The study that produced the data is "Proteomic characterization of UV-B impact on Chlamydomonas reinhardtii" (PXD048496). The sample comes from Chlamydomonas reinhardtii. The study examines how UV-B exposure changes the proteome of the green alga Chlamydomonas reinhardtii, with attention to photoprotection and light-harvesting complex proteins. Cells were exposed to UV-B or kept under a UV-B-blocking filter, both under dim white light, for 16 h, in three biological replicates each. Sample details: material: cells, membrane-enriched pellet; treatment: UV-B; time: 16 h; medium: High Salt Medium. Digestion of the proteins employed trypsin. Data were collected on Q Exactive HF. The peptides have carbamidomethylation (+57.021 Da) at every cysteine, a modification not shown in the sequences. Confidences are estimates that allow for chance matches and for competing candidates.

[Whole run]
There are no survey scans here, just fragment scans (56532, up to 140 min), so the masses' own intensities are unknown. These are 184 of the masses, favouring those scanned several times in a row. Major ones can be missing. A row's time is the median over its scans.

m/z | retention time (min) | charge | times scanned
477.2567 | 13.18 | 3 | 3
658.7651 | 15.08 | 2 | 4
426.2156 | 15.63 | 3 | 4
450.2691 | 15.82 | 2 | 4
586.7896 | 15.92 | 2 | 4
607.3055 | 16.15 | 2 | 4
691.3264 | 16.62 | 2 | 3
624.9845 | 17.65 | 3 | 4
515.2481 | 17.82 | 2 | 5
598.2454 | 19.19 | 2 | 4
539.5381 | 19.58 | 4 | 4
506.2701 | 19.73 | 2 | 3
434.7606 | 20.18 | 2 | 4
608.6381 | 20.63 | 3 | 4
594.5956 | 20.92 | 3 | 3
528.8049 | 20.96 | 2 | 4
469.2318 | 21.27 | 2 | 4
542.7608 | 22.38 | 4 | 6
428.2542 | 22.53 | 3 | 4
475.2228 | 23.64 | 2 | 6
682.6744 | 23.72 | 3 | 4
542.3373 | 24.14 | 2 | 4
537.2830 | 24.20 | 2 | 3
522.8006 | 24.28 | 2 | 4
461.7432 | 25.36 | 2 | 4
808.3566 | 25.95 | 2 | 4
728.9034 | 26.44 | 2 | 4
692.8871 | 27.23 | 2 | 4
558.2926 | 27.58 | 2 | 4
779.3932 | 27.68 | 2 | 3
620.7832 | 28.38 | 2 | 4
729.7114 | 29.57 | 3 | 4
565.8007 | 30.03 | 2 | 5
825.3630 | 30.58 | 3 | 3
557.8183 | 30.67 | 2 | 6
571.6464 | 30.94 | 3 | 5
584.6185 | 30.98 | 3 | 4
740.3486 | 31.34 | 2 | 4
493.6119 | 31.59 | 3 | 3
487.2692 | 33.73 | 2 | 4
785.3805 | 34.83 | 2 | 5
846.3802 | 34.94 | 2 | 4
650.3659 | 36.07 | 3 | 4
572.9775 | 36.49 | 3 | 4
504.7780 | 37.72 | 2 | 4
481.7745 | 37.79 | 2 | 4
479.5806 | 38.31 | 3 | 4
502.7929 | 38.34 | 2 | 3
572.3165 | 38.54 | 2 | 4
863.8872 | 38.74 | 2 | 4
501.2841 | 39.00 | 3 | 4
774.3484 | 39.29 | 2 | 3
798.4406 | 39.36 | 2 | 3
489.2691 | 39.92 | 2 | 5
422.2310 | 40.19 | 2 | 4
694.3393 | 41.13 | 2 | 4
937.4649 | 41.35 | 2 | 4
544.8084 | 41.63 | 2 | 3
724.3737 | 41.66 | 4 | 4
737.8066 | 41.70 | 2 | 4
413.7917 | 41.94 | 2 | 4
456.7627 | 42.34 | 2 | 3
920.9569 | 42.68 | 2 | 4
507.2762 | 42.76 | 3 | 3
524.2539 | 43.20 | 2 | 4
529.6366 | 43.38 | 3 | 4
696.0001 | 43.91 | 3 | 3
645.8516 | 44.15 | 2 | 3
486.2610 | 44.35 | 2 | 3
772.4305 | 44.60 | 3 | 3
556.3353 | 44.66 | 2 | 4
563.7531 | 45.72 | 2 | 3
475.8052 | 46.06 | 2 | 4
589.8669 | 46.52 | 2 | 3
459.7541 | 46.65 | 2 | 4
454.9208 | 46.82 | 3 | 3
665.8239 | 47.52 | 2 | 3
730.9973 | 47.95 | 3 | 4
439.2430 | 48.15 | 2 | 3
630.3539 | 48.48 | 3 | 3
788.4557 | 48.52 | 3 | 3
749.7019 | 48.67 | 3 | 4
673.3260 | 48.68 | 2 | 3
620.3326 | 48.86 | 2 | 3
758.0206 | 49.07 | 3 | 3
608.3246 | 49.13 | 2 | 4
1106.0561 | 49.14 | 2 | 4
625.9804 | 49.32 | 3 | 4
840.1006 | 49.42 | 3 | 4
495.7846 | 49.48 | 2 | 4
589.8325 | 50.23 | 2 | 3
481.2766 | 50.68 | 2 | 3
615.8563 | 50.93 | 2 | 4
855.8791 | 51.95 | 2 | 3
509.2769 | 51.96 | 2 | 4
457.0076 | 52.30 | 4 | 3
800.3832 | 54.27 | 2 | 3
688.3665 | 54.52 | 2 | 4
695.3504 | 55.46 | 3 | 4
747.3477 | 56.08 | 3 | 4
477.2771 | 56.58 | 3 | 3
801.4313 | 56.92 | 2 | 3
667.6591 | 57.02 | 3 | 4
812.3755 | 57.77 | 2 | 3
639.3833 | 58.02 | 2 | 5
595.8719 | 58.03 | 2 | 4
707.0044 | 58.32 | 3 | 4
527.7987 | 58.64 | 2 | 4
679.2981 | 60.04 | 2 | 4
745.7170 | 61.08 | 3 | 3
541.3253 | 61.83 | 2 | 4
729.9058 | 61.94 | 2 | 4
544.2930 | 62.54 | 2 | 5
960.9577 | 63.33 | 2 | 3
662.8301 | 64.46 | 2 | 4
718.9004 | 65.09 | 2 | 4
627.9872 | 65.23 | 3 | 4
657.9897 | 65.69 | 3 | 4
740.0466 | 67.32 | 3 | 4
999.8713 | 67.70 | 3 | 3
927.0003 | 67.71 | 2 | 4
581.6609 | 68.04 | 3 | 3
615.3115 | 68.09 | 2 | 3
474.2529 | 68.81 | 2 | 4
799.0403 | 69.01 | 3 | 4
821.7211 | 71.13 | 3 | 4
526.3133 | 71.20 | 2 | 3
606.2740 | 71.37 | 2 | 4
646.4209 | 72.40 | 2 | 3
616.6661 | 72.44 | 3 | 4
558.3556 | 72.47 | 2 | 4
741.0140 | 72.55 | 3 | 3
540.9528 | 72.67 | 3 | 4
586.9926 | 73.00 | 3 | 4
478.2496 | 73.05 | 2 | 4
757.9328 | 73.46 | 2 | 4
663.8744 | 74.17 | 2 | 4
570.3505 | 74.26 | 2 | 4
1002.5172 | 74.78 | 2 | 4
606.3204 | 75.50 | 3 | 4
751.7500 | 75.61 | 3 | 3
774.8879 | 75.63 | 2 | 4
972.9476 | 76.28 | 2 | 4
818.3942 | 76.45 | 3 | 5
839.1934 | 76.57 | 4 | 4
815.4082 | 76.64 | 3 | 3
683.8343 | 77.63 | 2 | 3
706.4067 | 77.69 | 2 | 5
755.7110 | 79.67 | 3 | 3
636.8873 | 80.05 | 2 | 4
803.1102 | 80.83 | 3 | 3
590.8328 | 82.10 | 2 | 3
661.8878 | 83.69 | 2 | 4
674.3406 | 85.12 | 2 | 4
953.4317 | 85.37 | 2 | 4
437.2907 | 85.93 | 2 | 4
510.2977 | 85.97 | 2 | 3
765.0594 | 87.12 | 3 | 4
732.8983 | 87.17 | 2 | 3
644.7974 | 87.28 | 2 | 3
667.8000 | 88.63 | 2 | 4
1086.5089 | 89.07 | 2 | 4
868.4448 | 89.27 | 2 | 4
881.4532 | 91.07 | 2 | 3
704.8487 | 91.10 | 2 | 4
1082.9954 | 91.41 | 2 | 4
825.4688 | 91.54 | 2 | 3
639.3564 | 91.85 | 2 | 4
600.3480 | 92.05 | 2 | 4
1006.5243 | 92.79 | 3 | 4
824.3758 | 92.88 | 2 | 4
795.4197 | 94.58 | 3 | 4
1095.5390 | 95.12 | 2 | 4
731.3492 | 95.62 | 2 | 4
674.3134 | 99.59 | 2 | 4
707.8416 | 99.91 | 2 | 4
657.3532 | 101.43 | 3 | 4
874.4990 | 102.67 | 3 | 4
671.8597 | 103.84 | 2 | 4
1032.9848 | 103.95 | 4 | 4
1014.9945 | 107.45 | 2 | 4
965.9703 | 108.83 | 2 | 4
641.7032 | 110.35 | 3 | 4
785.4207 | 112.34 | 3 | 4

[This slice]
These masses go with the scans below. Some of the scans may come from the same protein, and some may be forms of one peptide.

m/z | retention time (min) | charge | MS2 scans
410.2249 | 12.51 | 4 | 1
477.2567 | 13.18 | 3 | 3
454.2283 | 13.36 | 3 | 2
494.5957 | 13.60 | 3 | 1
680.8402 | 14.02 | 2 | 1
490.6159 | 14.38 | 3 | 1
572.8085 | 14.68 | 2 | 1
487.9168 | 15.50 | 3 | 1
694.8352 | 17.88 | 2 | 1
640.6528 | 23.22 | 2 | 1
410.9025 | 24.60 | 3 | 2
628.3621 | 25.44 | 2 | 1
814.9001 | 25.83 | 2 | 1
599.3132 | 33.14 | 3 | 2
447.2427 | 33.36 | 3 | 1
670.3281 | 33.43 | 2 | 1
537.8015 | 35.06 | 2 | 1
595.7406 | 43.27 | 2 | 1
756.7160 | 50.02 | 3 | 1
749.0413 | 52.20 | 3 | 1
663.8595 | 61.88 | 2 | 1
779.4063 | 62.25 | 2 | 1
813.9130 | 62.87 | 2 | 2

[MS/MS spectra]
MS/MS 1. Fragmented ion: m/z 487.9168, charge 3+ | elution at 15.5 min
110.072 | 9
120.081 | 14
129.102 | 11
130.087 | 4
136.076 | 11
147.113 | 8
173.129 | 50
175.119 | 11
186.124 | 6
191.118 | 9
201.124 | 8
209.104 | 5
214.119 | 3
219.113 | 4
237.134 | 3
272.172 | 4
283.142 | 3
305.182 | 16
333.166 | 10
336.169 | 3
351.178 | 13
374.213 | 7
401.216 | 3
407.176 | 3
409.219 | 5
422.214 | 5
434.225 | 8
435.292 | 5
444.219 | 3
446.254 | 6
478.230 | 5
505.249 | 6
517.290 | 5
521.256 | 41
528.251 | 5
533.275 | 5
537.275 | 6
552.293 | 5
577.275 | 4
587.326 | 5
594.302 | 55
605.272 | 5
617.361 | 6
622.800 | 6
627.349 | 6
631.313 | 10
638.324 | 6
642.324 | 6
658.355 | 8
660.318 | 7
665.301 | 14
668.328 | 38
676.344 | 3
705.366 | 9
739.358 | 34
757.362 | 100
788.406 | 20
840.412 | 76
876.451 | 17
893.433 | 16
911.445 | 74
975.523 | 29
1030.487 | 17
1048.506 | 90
What each peak is: 147.11: y(1) +K, 305.18: y(3) +SA, 434.23: y(4) +E, 521.26: y(5) +S, 668.33: y(6) +F, 739.36: y(7) +A, 840.41: y(8) +T, 911.45: y(9) +A, 1048.51: y(10) +H, 631.31: y(12)^2 +NV, 201.12: b(2) +SL, 622.80: b(12)^2, 129.10: y(1)-H2O, 130.09: y(1)-NH3, 209.10: y(4)-NH3^2, 893.43: y(9)-H2O, 1030.49: y(10)-H2O, 705.37: b(7)-H2O, 173.13: a(2), 186.12: internal NV-CO, 191.12: internal AF-CO, 214.12: internal NV, 219.11: internal AF, 237.13: internal VH, 351.18: internal NVH, 409.22: internal VHAT, 422.21: internal NVHA, 110.07: imm(H), 120.08: imm(F)
Interpretation: SLNVHATAFSESAK
Assignment confidence: 0.99
Next best: none

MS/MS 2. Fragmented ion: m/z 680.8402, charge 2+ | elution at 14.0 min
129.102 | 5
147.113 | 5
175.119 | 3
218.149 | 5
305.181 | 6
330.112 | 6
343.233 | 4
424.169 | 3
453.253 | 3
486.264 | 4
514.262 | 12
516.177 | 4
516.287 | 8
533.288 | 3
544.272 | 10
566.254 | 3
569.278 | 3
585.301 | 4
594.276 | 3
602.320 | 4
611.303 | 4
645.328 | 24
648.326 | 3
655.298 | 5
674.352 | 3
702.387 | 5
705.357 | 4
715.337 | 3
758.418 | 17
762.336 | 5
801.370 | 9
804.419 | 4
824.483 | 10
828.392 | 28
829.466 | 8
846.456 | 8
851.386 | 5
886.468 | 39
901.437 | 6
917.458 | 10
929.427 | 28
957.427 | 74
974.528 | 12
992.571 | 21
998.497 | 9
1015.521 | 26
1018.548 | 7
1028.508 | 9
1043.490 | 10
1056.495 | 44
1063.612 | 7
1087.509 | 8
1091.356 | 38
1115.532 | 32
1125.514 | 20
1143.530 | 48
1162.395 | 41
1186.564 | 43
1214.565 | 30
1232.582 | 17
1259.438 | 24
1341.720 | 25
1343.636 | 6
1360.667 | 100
What each peak is: 147.11: y(1) +K, 218.15: y(2) +A, 305.18: y(3) +S, 533.29: y(5) +EV, 648.33: y(6) +D, 804.42: y(7) +R, 974.53: y(9) +GL, 602.32: y(11)^2 +TQ, 828.39: b(7), 957.43: b(8) +E, 1056.50: b(9) +V, 1143.53: b(10) +S, 1214.57: b(11) +A, 129.10: y(1)-H2O, 1125.51: b(10)-H2O, 929.43: a(8), 1115.53: a(10), 1186.56: a(11), 1360.67: precursor, 514.26: internal LRDE
Interpretation: [+27.9949]-ETQGLRDEVSAK
Assignment confidence: 0.80
Next best: none

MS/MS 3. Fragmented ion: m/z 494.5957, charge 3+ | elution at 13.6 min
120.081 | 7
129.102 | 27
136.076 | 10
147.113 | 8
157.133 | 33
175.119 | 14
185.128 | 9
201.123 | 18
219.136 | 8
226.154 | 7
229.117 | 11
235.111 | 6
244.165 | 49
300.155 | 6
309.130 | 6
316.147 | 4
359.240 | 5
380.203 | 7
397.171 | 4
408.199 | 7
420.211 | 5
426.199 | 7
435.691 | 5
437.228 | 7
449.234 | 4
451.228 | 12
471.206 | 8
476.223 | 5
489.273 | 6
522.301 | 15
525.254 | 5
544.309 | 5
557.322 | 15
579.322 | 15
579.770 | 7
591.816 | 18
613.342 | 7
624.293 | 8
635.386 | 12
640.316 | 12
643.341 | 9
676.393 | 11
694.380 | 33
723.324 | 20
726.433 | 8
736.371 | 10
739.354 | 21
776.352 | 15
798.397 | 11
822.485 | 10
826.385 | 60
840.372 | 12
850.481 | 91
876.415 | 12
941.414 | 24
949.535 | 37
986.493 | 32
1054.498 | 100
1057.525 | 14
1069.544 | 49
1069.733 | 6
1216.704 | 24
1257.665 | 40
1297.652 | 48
What each peak is: 147.11: y(1) +K, 244.17: y(2) +P, 694.38: y(6), 822.49: y(7) +K, 1069.54: y(9) +SC, 591.82: y(10)^2 +L, 1297.65: y(11) +D, 185.13: b(2) +AL, 300.16: b(3) +D, 1054.50: b(9), 129.10: y(1)-H2O, 226.15: y(2)-H2O, 157.13: a(2), 316.15: internal DLS, 451.23: internal HEAL
Interpretation: ALDLSCKHEALPK
Assignment confidence: 0.99
Next best: none

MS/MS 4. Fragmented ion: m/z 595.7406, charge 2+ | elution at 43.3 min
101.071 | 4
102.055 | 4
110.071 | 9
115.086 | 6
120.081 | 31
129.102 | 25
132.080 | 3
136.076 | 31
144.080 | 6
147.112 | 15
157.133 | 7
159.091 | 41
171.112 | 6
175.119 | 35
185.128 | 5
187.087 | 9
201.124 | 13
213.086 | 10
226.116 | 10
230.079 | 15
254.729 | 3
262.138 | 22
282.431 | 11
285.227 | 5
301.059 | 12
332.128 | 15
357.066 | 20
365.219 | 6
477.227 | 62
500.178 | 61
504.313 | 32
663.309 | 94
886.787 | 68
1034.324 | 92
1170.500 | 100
What each peak is: 147.11: y(1) +K, 262.14: y(2) +D, 477.23: y(4) +SQ, 663.31: y(5) +W, 129.10: y(1)-H2O, 101.07: imm(Q), 159.09: imm(W)
Interpretation: [-17.0265]-QDDWWSQDK
Assignment confidence: 0.75
Next best: none

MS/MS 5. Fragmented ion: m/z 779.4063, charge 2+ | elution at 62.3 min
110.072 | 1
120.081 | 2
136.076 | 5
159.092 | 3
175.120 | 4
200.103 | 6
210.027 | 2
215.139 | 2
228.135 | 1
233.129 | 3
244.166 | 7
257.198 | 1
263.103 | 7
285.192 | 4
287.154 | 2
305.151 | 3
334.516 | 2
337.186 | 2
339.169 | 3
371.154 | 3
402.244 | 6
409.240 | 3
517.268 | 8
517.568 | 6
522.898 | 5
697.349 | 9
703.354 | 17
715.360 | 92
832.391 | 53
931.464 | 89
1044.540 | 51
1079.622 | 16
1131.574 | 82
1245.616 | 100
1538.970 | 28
What each peak is: 175.12: y(1) +R, 402.24: y(3) +VQ, 517.27: y(4) +D, 703.35: y(5) +W, 832.39: y(6) +E, 931.46: y(7) +V, 1044.54: y(8) +L, 1131.57: y(9) +S, 1245.62: y(10) +N, 200.10: b(3) +AAG, 228.14: internal LN, 159.09: imm(W)
Interpretation: AAGLNSLVEWDVQR
Assignment confidence: 0.99
Next best: none

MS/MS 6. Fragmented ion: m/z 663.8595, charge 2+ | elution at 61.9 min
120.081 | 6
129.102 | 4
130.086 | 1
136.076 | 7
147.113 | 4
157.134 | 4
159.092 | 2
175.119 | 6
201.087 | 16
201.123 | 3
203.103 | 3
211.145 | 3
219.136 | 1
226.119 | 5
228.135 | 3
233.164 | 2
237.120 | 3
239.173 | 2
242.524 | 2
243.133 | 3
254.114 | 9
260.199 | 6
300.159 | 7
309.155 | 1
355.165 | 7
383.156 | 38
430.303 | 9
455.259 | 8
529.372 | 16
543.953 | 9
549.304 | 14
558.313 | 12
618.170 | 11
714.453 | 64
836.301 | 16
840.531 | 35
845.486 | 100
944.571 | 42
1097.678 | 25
What each peak is: 147.11: y(1) +K, 260.20: y(2) +I, 430.30: y(4) +GI, 529.37: y(5) +V, 714.45: y(7) +GQ, 845.49: y(8) +M, 254.11: b(3) +[-17.0265]-QAA, 383.16: b(4) +E, 129.10: y(1)-H2O, 130.09: y(1)-NH3, 226.12: a(3), 201.09: internal AE, 228.14: internal QV
Interpretation: [-17.0265]-QAAEVMGQVGIIK
Assignment confidence: 0.99
Next best: none

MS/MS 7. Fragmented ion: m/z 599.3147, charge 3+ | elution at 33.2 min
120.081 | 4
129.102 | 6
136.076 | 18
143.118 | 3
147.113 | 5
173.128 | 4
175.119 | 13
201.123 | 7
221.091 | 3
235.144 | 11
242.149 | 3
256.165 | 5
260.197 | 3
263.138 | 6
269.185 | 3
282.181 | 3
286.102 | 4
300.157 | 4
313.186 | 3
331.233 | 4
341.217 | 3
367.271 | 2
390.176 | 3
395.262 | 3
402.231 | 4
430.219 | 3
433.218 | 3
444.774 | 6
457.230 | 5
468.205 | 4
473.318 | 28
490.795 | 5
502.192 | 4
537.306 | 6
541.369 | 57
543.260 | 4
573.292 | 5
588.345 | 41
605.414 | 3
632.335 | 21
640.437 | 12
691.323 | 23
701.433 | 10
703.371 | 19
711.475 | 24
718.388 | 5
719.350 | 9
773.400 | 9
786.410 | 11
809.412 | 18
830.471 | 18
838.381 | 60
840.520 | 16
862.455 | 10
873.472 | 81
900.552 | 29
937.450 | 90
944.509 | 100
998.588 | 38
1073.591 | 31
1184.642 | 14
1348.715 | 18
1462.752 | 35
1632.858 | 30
What each peak is: 175.12: y(1) +R, 473.32: y(4) +GLK, 588.35: y(5) +D, 701.43: y(6) +L, 830.47: y(7) +E, 1073.59: y(9) +KD, 537.31: y(9)^2, 1348.72: y(11) +FQ, 1462.75: y(12) +N, 1632.86: y(14) +GI, 221.09: b(2) +YG, 390.18: internal NFQ, 120.08: imm(F), 136.08: imm(Y)
Interpretation: YGINFQKDELDGLKR
Assignment confidence: 0.99
Next best: none

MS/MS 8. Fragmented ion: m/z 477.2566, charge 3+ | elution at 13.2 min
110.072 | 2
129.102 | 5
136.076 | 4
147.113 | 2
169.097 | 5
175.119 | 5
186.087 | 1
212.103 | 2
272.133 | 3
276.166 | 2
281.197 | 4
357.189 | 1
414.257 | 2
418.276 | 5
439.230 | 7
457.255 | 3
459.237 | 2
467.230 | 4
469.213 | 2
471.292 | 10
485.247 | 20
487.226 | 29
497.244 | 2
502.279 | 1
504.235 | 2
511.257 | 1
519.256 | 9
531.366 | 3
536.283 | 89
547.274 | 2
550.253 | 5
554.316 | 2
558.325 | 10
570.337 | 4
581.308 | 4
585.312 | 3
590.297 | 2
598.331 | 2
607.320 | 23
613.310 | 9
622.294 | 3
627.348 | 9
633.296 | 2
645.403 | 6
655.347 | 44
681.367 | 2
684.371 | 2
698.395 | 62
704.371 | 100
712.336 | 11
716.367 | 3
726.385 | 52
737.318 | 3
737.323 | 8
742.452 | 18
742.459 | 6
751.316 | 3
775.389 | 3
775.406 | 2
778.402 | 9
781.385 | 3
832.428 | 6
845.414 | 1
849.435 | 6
What each peak is: 175.12: y(1) +R, 276.17: y(2) +T, 439.23: y(3) +Y, 536.28: y(4) +P, 607.32: y(5) +A, 704.37: y(6) +P, 775.41: y(7) +A, 832.43: y(8) +G, 357.19: b(3) +ERA, 485.25: b(4) +Q, 598.33: b(5) +L, 655.35: b(6) +G, 726.39: b(7) +A, 519.26: y(4)-NH3, 590.30: y(5)-NH3, 467.23: b(4)-H2O, 581.31: b(5)-NH3, 457.26: a(4), 570.34: a(5), 698.40: a(7), 169.10: internal AP, 136.08: imm(Y)
Interpretation: ERAQLGAPAPYTR
Assignment confidence: 0.99
Next best: none

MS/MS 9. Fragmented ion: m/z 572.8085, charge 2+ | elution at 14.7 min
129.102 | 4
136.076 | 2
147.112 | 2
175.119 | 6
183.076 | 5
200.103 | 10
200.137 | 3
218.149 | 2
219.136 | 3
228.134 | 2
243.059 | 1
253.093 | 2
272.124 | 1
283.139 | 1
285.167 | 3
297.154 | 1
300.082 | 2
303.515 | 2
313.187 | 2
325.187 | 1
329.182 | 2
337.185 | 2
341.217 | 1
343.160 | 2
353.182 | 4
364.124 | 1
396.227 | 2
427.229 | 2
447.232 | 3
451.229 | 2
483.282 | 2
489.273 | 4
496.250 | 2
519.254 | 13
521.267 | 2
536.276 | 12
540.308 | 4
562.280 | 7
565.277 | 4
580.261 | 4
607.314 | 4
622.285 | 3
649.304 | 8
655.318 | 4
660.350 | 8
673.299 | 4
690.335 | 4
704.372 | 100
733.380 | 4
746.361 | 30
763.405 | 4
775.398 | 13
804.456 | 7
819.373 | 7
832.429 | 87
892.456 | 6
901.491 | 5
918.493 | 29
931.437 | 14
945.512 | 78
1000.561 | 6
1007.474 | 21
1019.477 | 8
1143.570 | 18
Relative to scan 8, the neutral mass is about 285.15 Da lighter. The peaks in common include scan 8's y(1), y(4), y(5), y(6), y(7) and y(8). Moved by the same mass: scan 8's b(4) to 200.10 (b(2) here), b(5) to 313.19 (b(3) here).
What each peak is: 175.12: y(1) +R, 536.28: y(4) +PYT, 607.31: y(5) +A, 704.37: y(6) +P, 775.40: y(7) +A, 832.43: y(8) +G, 945.51: y(9) +L, 200.10: b(2) +AQ, 313.19: b(3) +L, 519.25: y(4)-NH3, 183.08: b(2)-NH3, 353.18: b(4)-NH3, 521.27: b(6)-NH3, 297.15: internal GAPA, 337.19: internal APAP, 136.08: imm(Y)
Interpretation: AQLGAPAPYTR
Assignment confidence: 0.99
Next best: none

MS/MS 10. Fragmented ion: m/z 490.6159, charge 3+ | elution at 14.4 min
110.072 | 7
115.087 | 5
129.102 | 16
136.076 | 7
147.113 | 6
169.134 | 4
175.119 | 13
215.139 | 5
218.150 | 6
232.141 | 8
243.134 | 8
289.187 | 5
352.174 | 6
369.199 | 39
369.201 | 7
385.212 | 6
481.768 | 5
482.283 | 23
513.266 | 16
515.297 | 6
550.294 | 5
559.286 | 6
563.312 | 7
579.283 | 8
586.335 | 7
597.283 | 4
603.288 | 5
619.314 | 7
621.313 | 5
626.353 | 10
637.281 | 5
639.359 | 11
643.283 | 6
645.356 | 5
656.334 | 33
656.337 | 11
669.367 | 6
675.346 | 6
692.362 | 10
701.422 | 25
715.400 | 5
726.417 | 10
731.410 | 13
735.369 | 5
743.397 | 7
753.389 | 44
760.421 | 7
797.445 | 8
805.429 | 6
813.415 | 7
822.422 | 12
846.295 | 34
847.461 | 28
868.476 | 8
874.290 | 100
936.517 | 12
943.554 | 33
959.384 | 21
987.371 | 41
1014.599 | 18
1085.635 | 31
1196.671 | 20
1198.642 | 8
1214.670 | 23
What each peak is: 147.11: y(1) +K, 218.15: y(2) +A, 289.19: y(3) +A, 701.42: y(7), 943.55: y(10) +GGK, 1014.60: y(11) +A, 1085.64: y(12) +A, 1214.67: y(13) +E, 385.21: b(4), 129.10: y(1)-H2O, 1196.67: y(13)-H2O, 115.09: a(2)
Interpretation: AAIEAAGGKAEVLAAK
Assignment confidence: 0.99
Next best: none

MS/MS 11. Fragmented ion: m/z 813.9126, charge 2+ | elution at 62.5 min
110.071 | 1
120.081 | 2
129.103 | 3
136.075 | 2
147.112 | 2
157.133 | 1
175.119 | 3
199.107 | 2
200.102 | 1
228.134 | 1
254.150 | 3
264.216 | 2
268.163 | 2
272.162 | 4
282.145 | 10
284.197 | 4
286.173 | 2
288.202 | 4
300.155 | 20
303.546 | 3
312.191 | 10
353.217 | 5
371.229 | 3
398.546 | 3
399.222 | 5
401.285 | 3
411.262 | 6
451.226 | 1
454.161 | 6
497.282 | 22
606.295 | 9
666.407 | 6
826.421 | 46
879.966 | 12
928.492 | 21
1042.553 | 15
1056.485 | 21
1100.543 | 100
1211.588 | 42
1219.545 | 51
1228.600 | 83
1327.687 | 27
What each peak is: 175.12: y(1) +R, 288.20: y(2) +L, 401.29: y(3) +I, 666.41: y(5) +QH, 928.49: y(7) +DF, 1100.54: y(9) +GD, 1228.60: y(10) +Q, 1327.69: y(11) +V, 300.16: b(3) +[+42.0106]-GSL, 399.22: b(4) +V, 1211.59: y(10)-NH3, 606.30: y(10)-NH3^2, 282.15: b(3)-H2O, 272.16: a(3), 371.23: a(4), 228.13: internal VQ, 110.07: imm(H), 120.08: imm(F)
Interpretation: [+42.0106]-GSLVQGDDFQHILR
Assignment confidence: 0.99
Next best: none

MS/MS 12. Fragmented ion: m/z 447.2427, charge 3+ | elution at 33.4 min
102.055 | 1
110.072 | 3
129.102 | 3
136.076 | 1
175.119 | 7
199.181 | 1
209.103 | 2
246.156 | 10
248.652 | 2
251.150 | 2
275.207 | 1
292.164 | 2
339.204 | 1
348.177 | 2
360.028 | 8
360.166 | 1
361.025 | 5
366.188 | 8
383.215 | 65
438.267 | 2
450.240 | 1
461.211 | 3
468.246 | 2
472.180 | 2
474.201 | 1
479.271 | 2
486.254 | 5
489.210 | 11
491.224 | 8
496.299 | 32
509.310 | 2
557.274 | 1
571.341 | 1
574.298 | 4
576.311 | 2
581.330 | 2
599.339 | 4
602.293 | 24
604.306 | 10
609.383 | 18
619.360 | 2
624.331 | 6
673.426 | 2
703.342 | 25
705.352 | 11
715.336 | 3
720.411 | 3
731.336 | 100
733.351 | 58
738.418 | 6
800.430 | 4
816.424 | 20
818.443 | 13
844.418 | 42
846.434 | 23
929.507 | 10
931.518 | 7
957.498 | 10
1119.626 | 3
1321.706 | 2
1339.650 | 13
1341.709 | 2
What each peak is: 175.12: y(1) +R, 496.30: y(4) +HAL, 248.65: y(4)^2, 609.38: y(5) +I, 731.34: b(6), 844.42: b(7) +I, 479.27: y(4)-NH3, 931.52: y(8)-H2O, 574.30: b(10)-H2O^2, 703.34: a(6), 816.42: a(7), 110.07: imm(H), 136.08: imm(Y)
Interpretation: YINQDPIHALR
Assignment confidence: 0.60
Next best: none

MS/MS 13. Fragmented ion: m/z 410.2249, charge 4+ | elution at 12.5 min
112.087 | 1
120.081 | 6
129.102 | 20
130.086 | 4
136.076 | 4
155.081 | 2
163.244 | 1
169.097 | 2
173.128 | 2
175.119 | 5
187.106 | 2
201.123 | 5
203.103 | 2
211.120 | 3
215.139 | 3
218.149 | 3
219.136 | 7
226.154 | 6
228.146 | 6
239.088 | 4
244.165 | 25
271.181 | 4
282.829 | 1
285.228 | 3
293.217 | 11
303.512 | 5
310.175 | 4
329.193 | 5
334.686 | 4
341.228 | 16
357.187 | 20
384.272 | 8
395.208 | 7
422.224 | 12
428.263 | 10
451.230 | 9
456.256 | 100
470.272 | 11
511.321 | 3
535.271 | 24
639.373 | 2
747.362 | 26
Compared with scan 3, this peptide measures about 156.11 Da heavier. Recurring here: scan 3's y(2). Moved by the same mass: scan 3's b(2) to 341.23 (b(3) here), b(3) to 456.26 (b(4) here).
What each peak is: 244.17: y(2) +PK, 535.27: y(9)^2, 357.19: y(9)^3, 228.15: b(2) +RA, 341.23: b(3) +L, 456.26: b(4) +D, 129.10: y(1)-H2O, 130.09: y(1)-NH3, 226.15: y(2)-H2O, 211.12: b(2)-NH3, 428.26: a(4), 173.13: internal LS-CO, 201.12: internal LS, 451.23: internal HEAL, 112.09: imm(R-NH3)
Interpretation: RALDLSCKHEALPK
Assignment confidence: 0.90
Next best: none

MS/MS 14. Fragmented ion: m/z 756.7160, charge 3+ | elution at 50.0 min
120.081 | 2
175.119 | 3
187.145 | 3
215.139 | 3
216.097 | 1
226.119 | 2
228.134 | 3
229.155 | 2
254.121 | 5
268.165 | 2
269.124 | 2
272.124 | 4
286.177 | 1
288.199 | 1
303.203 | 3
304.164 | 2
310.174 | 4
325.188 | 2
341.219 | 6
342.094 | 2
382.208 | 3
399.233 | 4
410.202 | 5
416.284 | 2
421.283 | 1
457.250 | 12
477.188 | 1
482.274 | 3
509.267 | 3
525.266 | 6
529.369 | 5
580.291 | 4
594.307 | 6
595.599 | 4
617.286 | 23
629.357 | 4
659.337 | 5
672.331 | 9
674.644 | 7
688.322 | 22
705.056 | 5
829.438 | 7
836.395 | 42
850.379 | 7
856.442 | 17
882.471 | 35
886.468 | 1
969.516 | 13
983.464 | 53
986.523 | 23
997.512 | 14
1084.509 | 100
What each peak is: 175.12: y(1) +R, 457.25: y(4) +PQG, 594.31: y(5) +H, 856.44: y(7) +VY, 969.52: y(8) +I, 215.14: b(2) +TL, 286.18: b(3) +A, 983.46: y(17)-NH3^2, 268.17: b(3)-H2O, 187.15: a(2), 228.13: internal AVG, 341.22: internal LAVG, 120.08: imm(F)
Interpretation: TLAVGCHDLGQFIVYHPQGR
Assignment confidence: 0.90
Next best: none

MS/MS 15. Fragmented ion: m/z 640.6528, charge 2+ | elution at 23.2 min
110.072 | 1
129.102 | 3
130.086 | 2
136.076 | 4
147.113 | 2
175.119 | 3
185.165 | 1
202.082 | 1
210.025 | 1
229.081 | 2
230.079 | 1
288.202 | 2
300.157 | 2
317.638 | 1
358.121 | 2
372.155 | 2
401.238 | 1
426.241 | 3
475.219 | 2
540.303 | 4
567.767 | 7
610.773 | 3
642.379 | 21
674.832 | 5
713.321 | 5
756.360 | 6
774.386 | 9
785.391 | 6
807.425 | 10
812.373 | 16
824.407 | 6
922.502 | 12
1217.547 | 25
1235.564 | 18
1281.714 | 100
What each peak is: none
Interpretation: no confident match

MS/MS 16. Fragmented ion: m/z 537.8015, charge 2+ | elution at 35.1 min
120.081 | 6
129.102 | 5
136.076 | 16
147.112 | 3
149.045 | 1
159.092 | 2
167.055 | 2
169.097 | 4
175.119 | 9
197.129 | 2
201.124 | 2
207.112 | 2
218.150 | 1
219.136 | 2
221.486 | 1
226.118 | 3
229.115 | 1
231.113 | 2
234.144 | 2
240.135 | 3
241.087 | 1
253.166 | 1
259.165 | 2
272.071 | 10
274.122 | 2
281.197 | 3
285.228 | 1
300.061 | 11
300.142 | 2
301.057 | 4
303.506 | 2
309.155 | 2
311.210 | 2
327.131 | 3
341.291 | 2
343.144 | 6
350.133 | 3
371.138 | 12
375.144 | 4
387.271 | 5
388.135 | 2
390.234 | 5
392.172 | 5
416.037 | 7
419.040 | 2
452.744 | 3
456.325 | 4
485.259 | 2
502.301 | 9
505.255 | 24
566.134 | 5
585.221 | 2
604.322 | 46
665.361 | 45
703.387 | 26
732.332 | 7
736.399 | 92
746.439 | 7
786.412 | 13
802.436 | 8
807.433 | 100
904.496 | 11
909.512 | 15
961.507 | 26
What each peak is: 175.12: y(1) +R, 387.27: y(3) +VL, 502.30: y(4) +D, 665.36: y(5) +Y, 736.40: y(6) +A, 807.43: y(7) +A, 904.50: y(8) +P, 452.74: y(8)^2, 961.51: y(9) +G, 169.10: internal PA, 226.12: internal GPA, 240.14: internal PAA, 350.13: internal AYD, 136.08: imm(Y)
Interpretation: LGPAAYDVLR
Assignment confidence: 0.99
Next best: none

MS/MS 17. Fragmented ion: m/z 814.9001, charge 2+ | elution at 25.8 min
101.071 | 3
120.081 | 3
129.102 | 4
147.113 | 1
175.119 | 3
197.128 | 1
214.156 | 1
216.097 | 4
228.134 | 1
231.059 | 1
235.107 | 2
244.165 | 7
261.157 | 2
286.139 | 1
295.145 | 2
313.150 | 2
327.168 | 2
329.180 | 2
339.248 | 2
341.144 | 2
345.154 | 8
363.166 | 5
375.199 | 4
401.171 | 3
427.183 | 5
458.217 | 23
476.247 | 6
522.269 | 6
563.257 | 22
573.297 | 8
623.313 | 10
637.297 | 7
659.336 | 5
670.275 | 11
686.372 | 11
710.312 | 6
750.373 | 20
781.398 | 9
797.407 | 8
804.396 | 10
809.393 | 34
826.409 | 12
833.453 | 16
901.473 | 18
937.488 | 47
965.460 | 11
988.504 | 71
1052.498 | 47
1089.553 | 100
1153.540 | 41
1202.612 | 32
What each peak is: 175.12: y(1) +R, 522.27: y(4) +TVM[+15.9949], 637.30: y(5) +D, 750.37: y(6) +L, 965.46: y(8) +SQ, 1052.50: y(9) +S, 1153.54: y(10) +T, 235.11: b(2) +FS, 363.17: b(3) +Q, 476.25: b(4) +L, 573.30: y(5)-CH4SO, 901.47: y(8)-CH4SO, 988.50: y(9)-CH4SO, 1089.55: y(10)-CH4SO, 345.15: b(3)-H2O, 329.18: internal SQL, 101.07: imm(Q), 120.08: imm(F)
Interpretation: FSQLTSSQLDTVM[+15.9949]R
Assignment confidence: 0.99
Next best: none
Likely interfering peptide: RYQDFVKPGSANQDPIFTNNK/3 at m/z 813.74, with 147.11: y(1), 375.20: y(3), 563.26: b(4), 623.31: y(5), 809.39: b(6), 833.45: y(7), 937.49: b(7)

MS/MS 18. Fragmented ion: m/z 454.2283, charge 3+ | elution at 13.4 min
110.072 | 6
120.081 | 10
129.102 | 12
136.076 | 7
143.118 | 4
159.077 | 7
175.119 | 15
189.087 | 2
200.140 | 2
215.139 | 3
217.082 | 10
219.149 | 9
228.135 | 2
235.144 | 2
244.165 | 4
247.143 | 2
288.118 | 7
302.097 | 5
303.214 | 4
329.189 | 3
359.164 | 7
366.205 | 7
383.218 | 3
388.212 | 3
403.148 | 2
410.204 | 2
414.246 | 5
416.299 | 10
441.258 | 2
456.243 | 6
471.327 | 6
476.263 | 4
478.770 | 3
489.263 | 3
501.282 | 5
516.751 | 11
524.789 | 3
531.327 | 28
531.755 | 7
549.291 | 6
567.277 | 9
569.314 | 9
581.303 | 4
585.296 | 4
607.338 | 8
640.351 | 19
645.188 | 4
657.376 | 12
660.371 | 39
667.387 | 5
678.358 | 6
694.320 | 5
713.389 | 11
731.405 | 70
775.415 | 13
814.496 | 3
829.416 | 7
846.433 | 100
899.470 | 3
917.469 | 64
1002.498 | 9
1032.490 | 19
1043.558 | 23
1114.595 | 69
What each peak is: 175.12: y(1) +R, 303.21: y(2) +K, 416.30: y(3) +L, 531.33: y(4) +D, 660.37: y(5) +E, 731.41: y(6) +A, 366.21: y(6)^2, 846.43: y(7) +D, 917.47: y(8) +A, 1032.49: y(9) +D, 516.75: y(9)^2, 567.28: y(10)^2 +T, 228.14: b(3) +GGL, 713.39: y(6)-H2O, 829.42: y(7)-NH3, 899.47: y(8)-H2O, 200.14: a(3), 189.09: internal TD-CO, 215.14: internal LT, 217.08: internal TD, 288.12: internal TDA, 302.10: internal DAD, 403.15: internal TDAD
Interpretation: GGLTDADAEDLKR
Assignment confidence: 0.99
Next best: none

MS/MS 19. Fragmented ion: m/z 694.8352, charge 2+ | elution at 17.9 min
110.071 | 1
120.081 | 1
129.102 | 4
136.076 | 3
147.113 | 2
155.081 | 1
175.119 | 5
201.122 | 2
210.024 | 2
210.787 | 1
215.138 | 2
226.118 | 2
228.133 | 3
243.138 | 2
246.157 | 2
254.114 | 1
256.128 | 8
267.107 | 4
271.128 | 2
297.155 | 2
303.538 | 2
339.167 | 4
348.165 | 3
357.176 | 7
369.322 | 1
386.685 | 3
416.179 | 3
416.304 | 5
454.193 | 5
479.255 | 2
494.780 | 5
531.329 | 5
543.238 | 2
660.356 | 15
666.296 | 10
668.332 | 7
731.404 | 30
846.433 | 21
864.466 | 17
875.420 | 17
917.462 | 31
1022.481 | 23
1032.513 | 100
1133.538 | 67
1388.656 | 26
Relative to scan 18, this peptide measures about 27.99 Da heavier. The peaks in common include that scan's y(1), y(3), y(4), y(5), y(6), y(7) and y(8). Moved by the same mass: that scan's b(3) to 256.13.
What each peak is: 175.12: y(1) +R, 416.30: y(3) +LK, 531.33: y(4) +D, 660.36: y(5) +E, 731.40: y(6) +A, 846.43: y(7) +D, 917.46: y(8) +A, 1032.51: y(9) +D, 1133.54: y(10) +T, 256.13: b(3) +[+27.9949]-GGL, 357.18: b(4) +T, 543.24: b(6) +DA, 339.17: b(4)-H2O, 454.19: b(5)-H2O, 228.13: a(3), 1388.66: precursor, 215.14: internal LT
Interpretation: [+27.9949]-GGLTDADAEDLKR
Assignment confidence: 0.85
Next best: none

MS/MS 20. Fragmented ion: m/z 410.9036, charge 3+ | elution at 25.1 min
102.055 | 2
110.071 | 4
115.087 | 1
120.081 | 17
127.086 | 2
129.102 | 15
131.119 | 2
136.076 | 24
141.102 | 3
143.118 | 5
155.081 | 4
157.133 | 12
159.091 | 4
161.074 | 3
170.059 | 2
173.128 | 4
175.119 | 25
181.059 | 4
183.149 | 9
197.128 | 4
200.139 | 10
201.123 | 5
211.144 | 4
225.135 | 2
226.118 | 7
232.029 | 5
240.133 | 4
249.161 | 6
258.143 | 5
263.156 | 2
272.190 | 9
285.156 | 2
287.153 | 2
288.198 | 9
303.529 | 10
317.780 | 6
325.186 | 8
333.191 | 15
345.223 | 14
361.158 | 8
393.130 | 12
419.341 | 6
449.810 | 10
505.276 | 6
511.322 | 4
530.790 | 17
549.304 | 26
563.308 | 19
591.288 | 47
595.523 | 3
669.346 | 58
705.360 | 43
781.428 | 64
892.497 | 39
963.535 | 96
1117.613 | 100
Compared with scan 16, the neutral mass is about 156.10 Da heavier. Recurring here: that scan's y(1). Moved by the same mass, divided by the ion's charge: that scan's y(6) to 892.50 (y(7) here), y(7) to 963.54 (y(8) here), y(8)^2 to 530.79 (y(9)^2 here), y(9) to 1117.61 (y(10) here).
What each peak is: 175.12: y(1) +R, 272.19: y(4)^2 +VLR, 892.50: y(7) +AYD, 963.54: y(8) +A, 530.79: y(9)^2 +P, 1117.61: y(10) +G, 143.12: a(2), 226.12: internal GPA, 240.13: internal PAA, 136.08: imm(Y)
Interpretation: LGPAAYDVLRR
Assignment confidence: 0.98
Next best: none

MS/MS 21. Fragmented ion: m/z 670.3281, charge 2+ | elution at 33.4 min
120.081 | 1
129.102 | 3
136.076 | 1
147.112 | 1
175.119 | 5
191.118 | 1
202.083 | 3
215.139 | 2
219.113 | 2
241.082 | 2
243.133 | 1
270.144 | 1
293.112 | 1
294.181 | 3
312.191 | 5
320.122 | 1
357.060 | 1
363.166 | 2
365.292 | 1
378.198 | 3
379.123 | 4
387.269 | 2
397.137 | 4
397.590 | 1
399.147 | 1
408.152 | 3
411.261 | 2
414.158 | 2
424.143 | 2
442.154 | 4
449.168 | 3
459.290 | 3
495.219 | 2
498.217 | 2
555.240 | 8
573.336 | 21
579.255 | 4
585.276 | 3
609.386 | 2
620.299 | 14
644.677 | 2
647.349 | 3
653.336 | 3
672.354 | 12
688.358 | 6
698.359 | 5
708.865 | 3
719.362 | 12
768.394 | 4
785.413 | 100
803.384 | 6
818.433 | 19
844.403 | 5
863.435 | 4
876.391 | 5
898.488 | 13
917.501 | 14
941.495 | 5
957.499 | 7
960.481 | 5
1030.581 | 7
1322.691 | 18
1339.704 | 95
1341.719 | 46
What each peak is: 175.12: y(1) +R, 387.27: y(3) +VL, 573.34: y(5) +GE, 688.36: y(6) +D, 785.41: y(7) +P, 898.49: y(8) +L, 241.08: b(2) +[-17.0265]-QE, 442.15: b(4) +SN, 555.24: b(5) +L, 768.39: y(7)-NH3, 424.14: b(4)-H2O, 414.16: a(4), 399.15: internal PDGE, 498.22: internal PDGEV
Interpretation: [-17.0265]-QESNLPDGEVLR
Assignment confidence: 0.99
Next best: none

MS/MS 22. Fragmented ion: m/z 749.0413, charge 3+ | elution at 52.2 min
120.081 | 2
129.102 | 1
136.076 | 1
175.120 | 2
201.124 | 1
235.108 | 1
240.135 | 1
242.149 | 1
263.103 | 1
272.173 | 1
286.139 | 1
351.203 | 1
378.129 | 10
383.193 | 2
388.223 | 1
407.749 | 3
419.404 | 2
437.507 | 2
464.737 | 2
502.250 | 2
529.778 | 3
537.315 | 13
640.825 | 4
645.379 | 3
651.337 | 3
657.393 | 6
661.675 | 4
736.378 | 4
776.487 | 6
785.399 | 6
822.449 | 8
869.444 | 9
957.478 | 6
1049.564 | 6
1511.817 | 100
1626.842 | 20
What each peak is: 175.12: y(1) +R, 407.75: y(7)^2, 529.78: y(9)^2 +ED, 651.34: y(11)^2 +KD, 1511.82: y(13) +PL, 1626.84: y(14) +D, 661.68: y(17)^3 +DLQ, 263.10: b(2) +FD, 378.13: b(3) +D, 869.44: y(15)-NH3^2, 235.11: a(2), 242.15: internal LQ, 286.14: internal DVA, 120.08: imm(F)
Interpretation: FDDLQDPLKDEDVAEALRR
Assignment confidence: 0.90
Next best: none

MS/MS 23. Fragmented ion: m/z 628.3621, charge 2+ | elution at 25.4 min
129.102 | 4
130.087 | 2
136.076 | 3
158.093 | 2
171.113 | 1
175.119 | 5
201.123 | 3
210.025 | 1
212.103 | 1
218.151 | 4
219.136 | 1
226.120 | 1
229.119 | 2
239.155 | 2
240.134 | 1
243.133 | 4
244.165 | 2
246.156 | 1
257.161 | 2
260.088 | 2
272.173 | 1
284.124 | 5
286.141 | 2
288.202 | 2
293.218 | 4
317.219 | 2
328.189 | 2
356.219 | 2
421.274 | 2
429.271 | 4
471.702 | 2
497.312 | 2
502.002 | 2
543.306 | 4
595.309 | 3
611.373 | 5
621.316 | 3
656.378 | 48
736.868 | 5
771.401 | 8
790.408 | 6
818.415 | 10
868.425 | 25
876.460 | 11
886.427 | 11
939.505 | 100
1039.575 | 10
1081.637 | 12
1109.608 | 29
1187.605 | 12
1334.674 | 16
What each peak is: 218.15: y(2) +AK, 317.22: y(3) +V, 543.31: b(4), 656.38: b(5) +L, 939.51: b(8) +PAD, 1109.61: b(10) +VA, 129.10: y(1)-H2O, 130.09: y(1)-NH3, 201.12: y(2)-NH3, 171.11: internal VA, 284.12: internal PAD, 286.14: internal ADV
Interpretation: RILCLPADVAK
Assignment confidence: 0.65
Next best: none

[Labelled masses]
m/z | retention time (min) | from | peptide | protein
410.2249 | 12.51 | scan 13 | RALDLSCKHEALPK | Cytochrome b-c1 complex subunit 7 (A8HX89)
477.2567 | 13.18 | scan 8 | ERAQLGAPAPYTR | Cytochrome b-c1 complex subunit 7 (A8HX89)
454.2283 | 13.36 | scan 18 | GGLTDADAEDLKR | Uncharacterized protein (A0A2K3DB95)
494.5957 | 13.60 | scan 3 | ALDLSCKHEALPK | Cytochrome b-c1 complex subunit 7 (A8HX89)
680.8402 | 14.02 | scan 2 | [+27.9949]-ETQGLRDEVSAK (uncertain) | Uncharacterized protein (A0A2K3DB95), if the peptide is right
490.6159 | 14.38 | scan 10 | AAIEAAGGKAEVLAAK | Large ribosomal subunit protein uL15/eL18 domain-containing protein (A0A2K3CXF2)
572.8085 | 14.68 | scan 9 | AQLGAPAPYTR | Cytochrome b-c1 complex subunit 7 (A8HX89)
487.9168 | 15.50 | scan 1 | SLNVHATAFSESAK | Large ribosomal subunit protein uL15/eL18 domain-containing protein (A0A2K3CXF2)
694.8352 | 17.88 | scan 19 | [+27.9949]-GGLTDADAEDLKR | Uncharacterized protein (A0A2K3DB95)
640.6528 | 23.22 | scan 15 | unknown | -
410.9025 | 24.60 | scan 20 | LGPAAYDVLRR | MSRB1
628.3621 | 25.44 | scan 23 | RILCLPADVAK (uncertain) | Uncharacterized protein (A0A2K3DB95), if the peptide is right
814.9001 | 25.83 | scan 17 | FSQLTSSQLDTVM[+15.9949]R | RPS18
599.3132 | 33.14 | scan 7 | YGINFQKDELDGLKR | Uncharacterized protein (A0A2K3DB95)
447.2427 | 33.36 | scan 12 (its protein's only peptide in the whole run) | YINQDPIHALR (uncertain) | Uncharacterized protein (A0A2K3DWV8), if the peptide is right (rests on one peptide)
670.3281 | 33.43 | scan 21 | [-17.0265]-QESNLPDGEVLR | Uncharacterized protein (A8IP37)
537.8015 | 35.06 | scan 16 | LGPAAYDVLR | MSRB1
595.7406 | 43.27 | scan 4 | [-17.0265]-QDDWWSQDK (uncertain) | V-type proton ATPase subunit H (A8HQ97), if the peptide is right
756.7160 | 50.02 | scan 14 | TLAVGCHDLGQFIVYHPQGR | V-type proton ATPase subunit H (A8HQ97)
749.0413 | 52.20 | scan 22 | FDDLQDPLKDEDVAEALRR | Cytochrome b-c1 complex subunit 7 (A8HX89)
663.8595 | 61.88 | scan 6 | [-17.0265]-QAAEVMGQVGIIK | V-type proton ATPase subunit H (A8HQ97)
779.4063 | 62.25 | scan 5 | AAGLNSLVEWDVQR | Uncharacterized protein (A8IP37)
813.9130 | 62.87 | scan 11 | [+42.0106]-GSLVQGDDFQHILR | RPS18

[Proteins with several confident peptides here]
- Scans 1 and 10: 2 peptides of Large ribosomal subunit protein uL15/eL18 domain-containing protein (CHLRE_14g612450v5, A0A2K3CXF2). These scans cover residues 159-188 of its 246 residues.
- Scans 3, 8, 9, 13 and 22: 5 peptides of Cytochrome b-c1 complex subunit 7 (CHLRE_06g262700v5, A8HX89). These scans cover residues 35-53, 68-81 and 107-119 of its 123 residues.
- Scans 5 and 21: 2 peptides of Uncharacterized protein (CHLRE_06g298350v5, A8IP37). These scans cover residues 245-258 and 295-306 of its 425 residues.
- Scans 6 and 14: 2 peptides of V-type proton ATPase subunit H (CHLRE_01g027800v5, A8HQ97). These scans cover residues 252-264 and 398-417 of its 463 residues. Scan 4 may belong here too.
- Scans 7, 18 and 19: 2 peptides of Uncharacterized protein (CHLRE_10g452450v5, A0A2K3DB95). These scans cover residues 170-184 and 527-539 of its 1046 residues. Scans 2 and 23 may belong here too.
- Scans 11 and 17: 2 peptides of Small ribosomal subunit protein uS13 (RPS18, P49202). These scans cover residues 2-15 and 96-109 of its 153 residues.
- Scans 16 and 20: 2 peptides of Peptide-methionine (R)-S-oxide reductase (MSRB1, V9P7H6). These scans cover residues 88-98 of its 206 residues.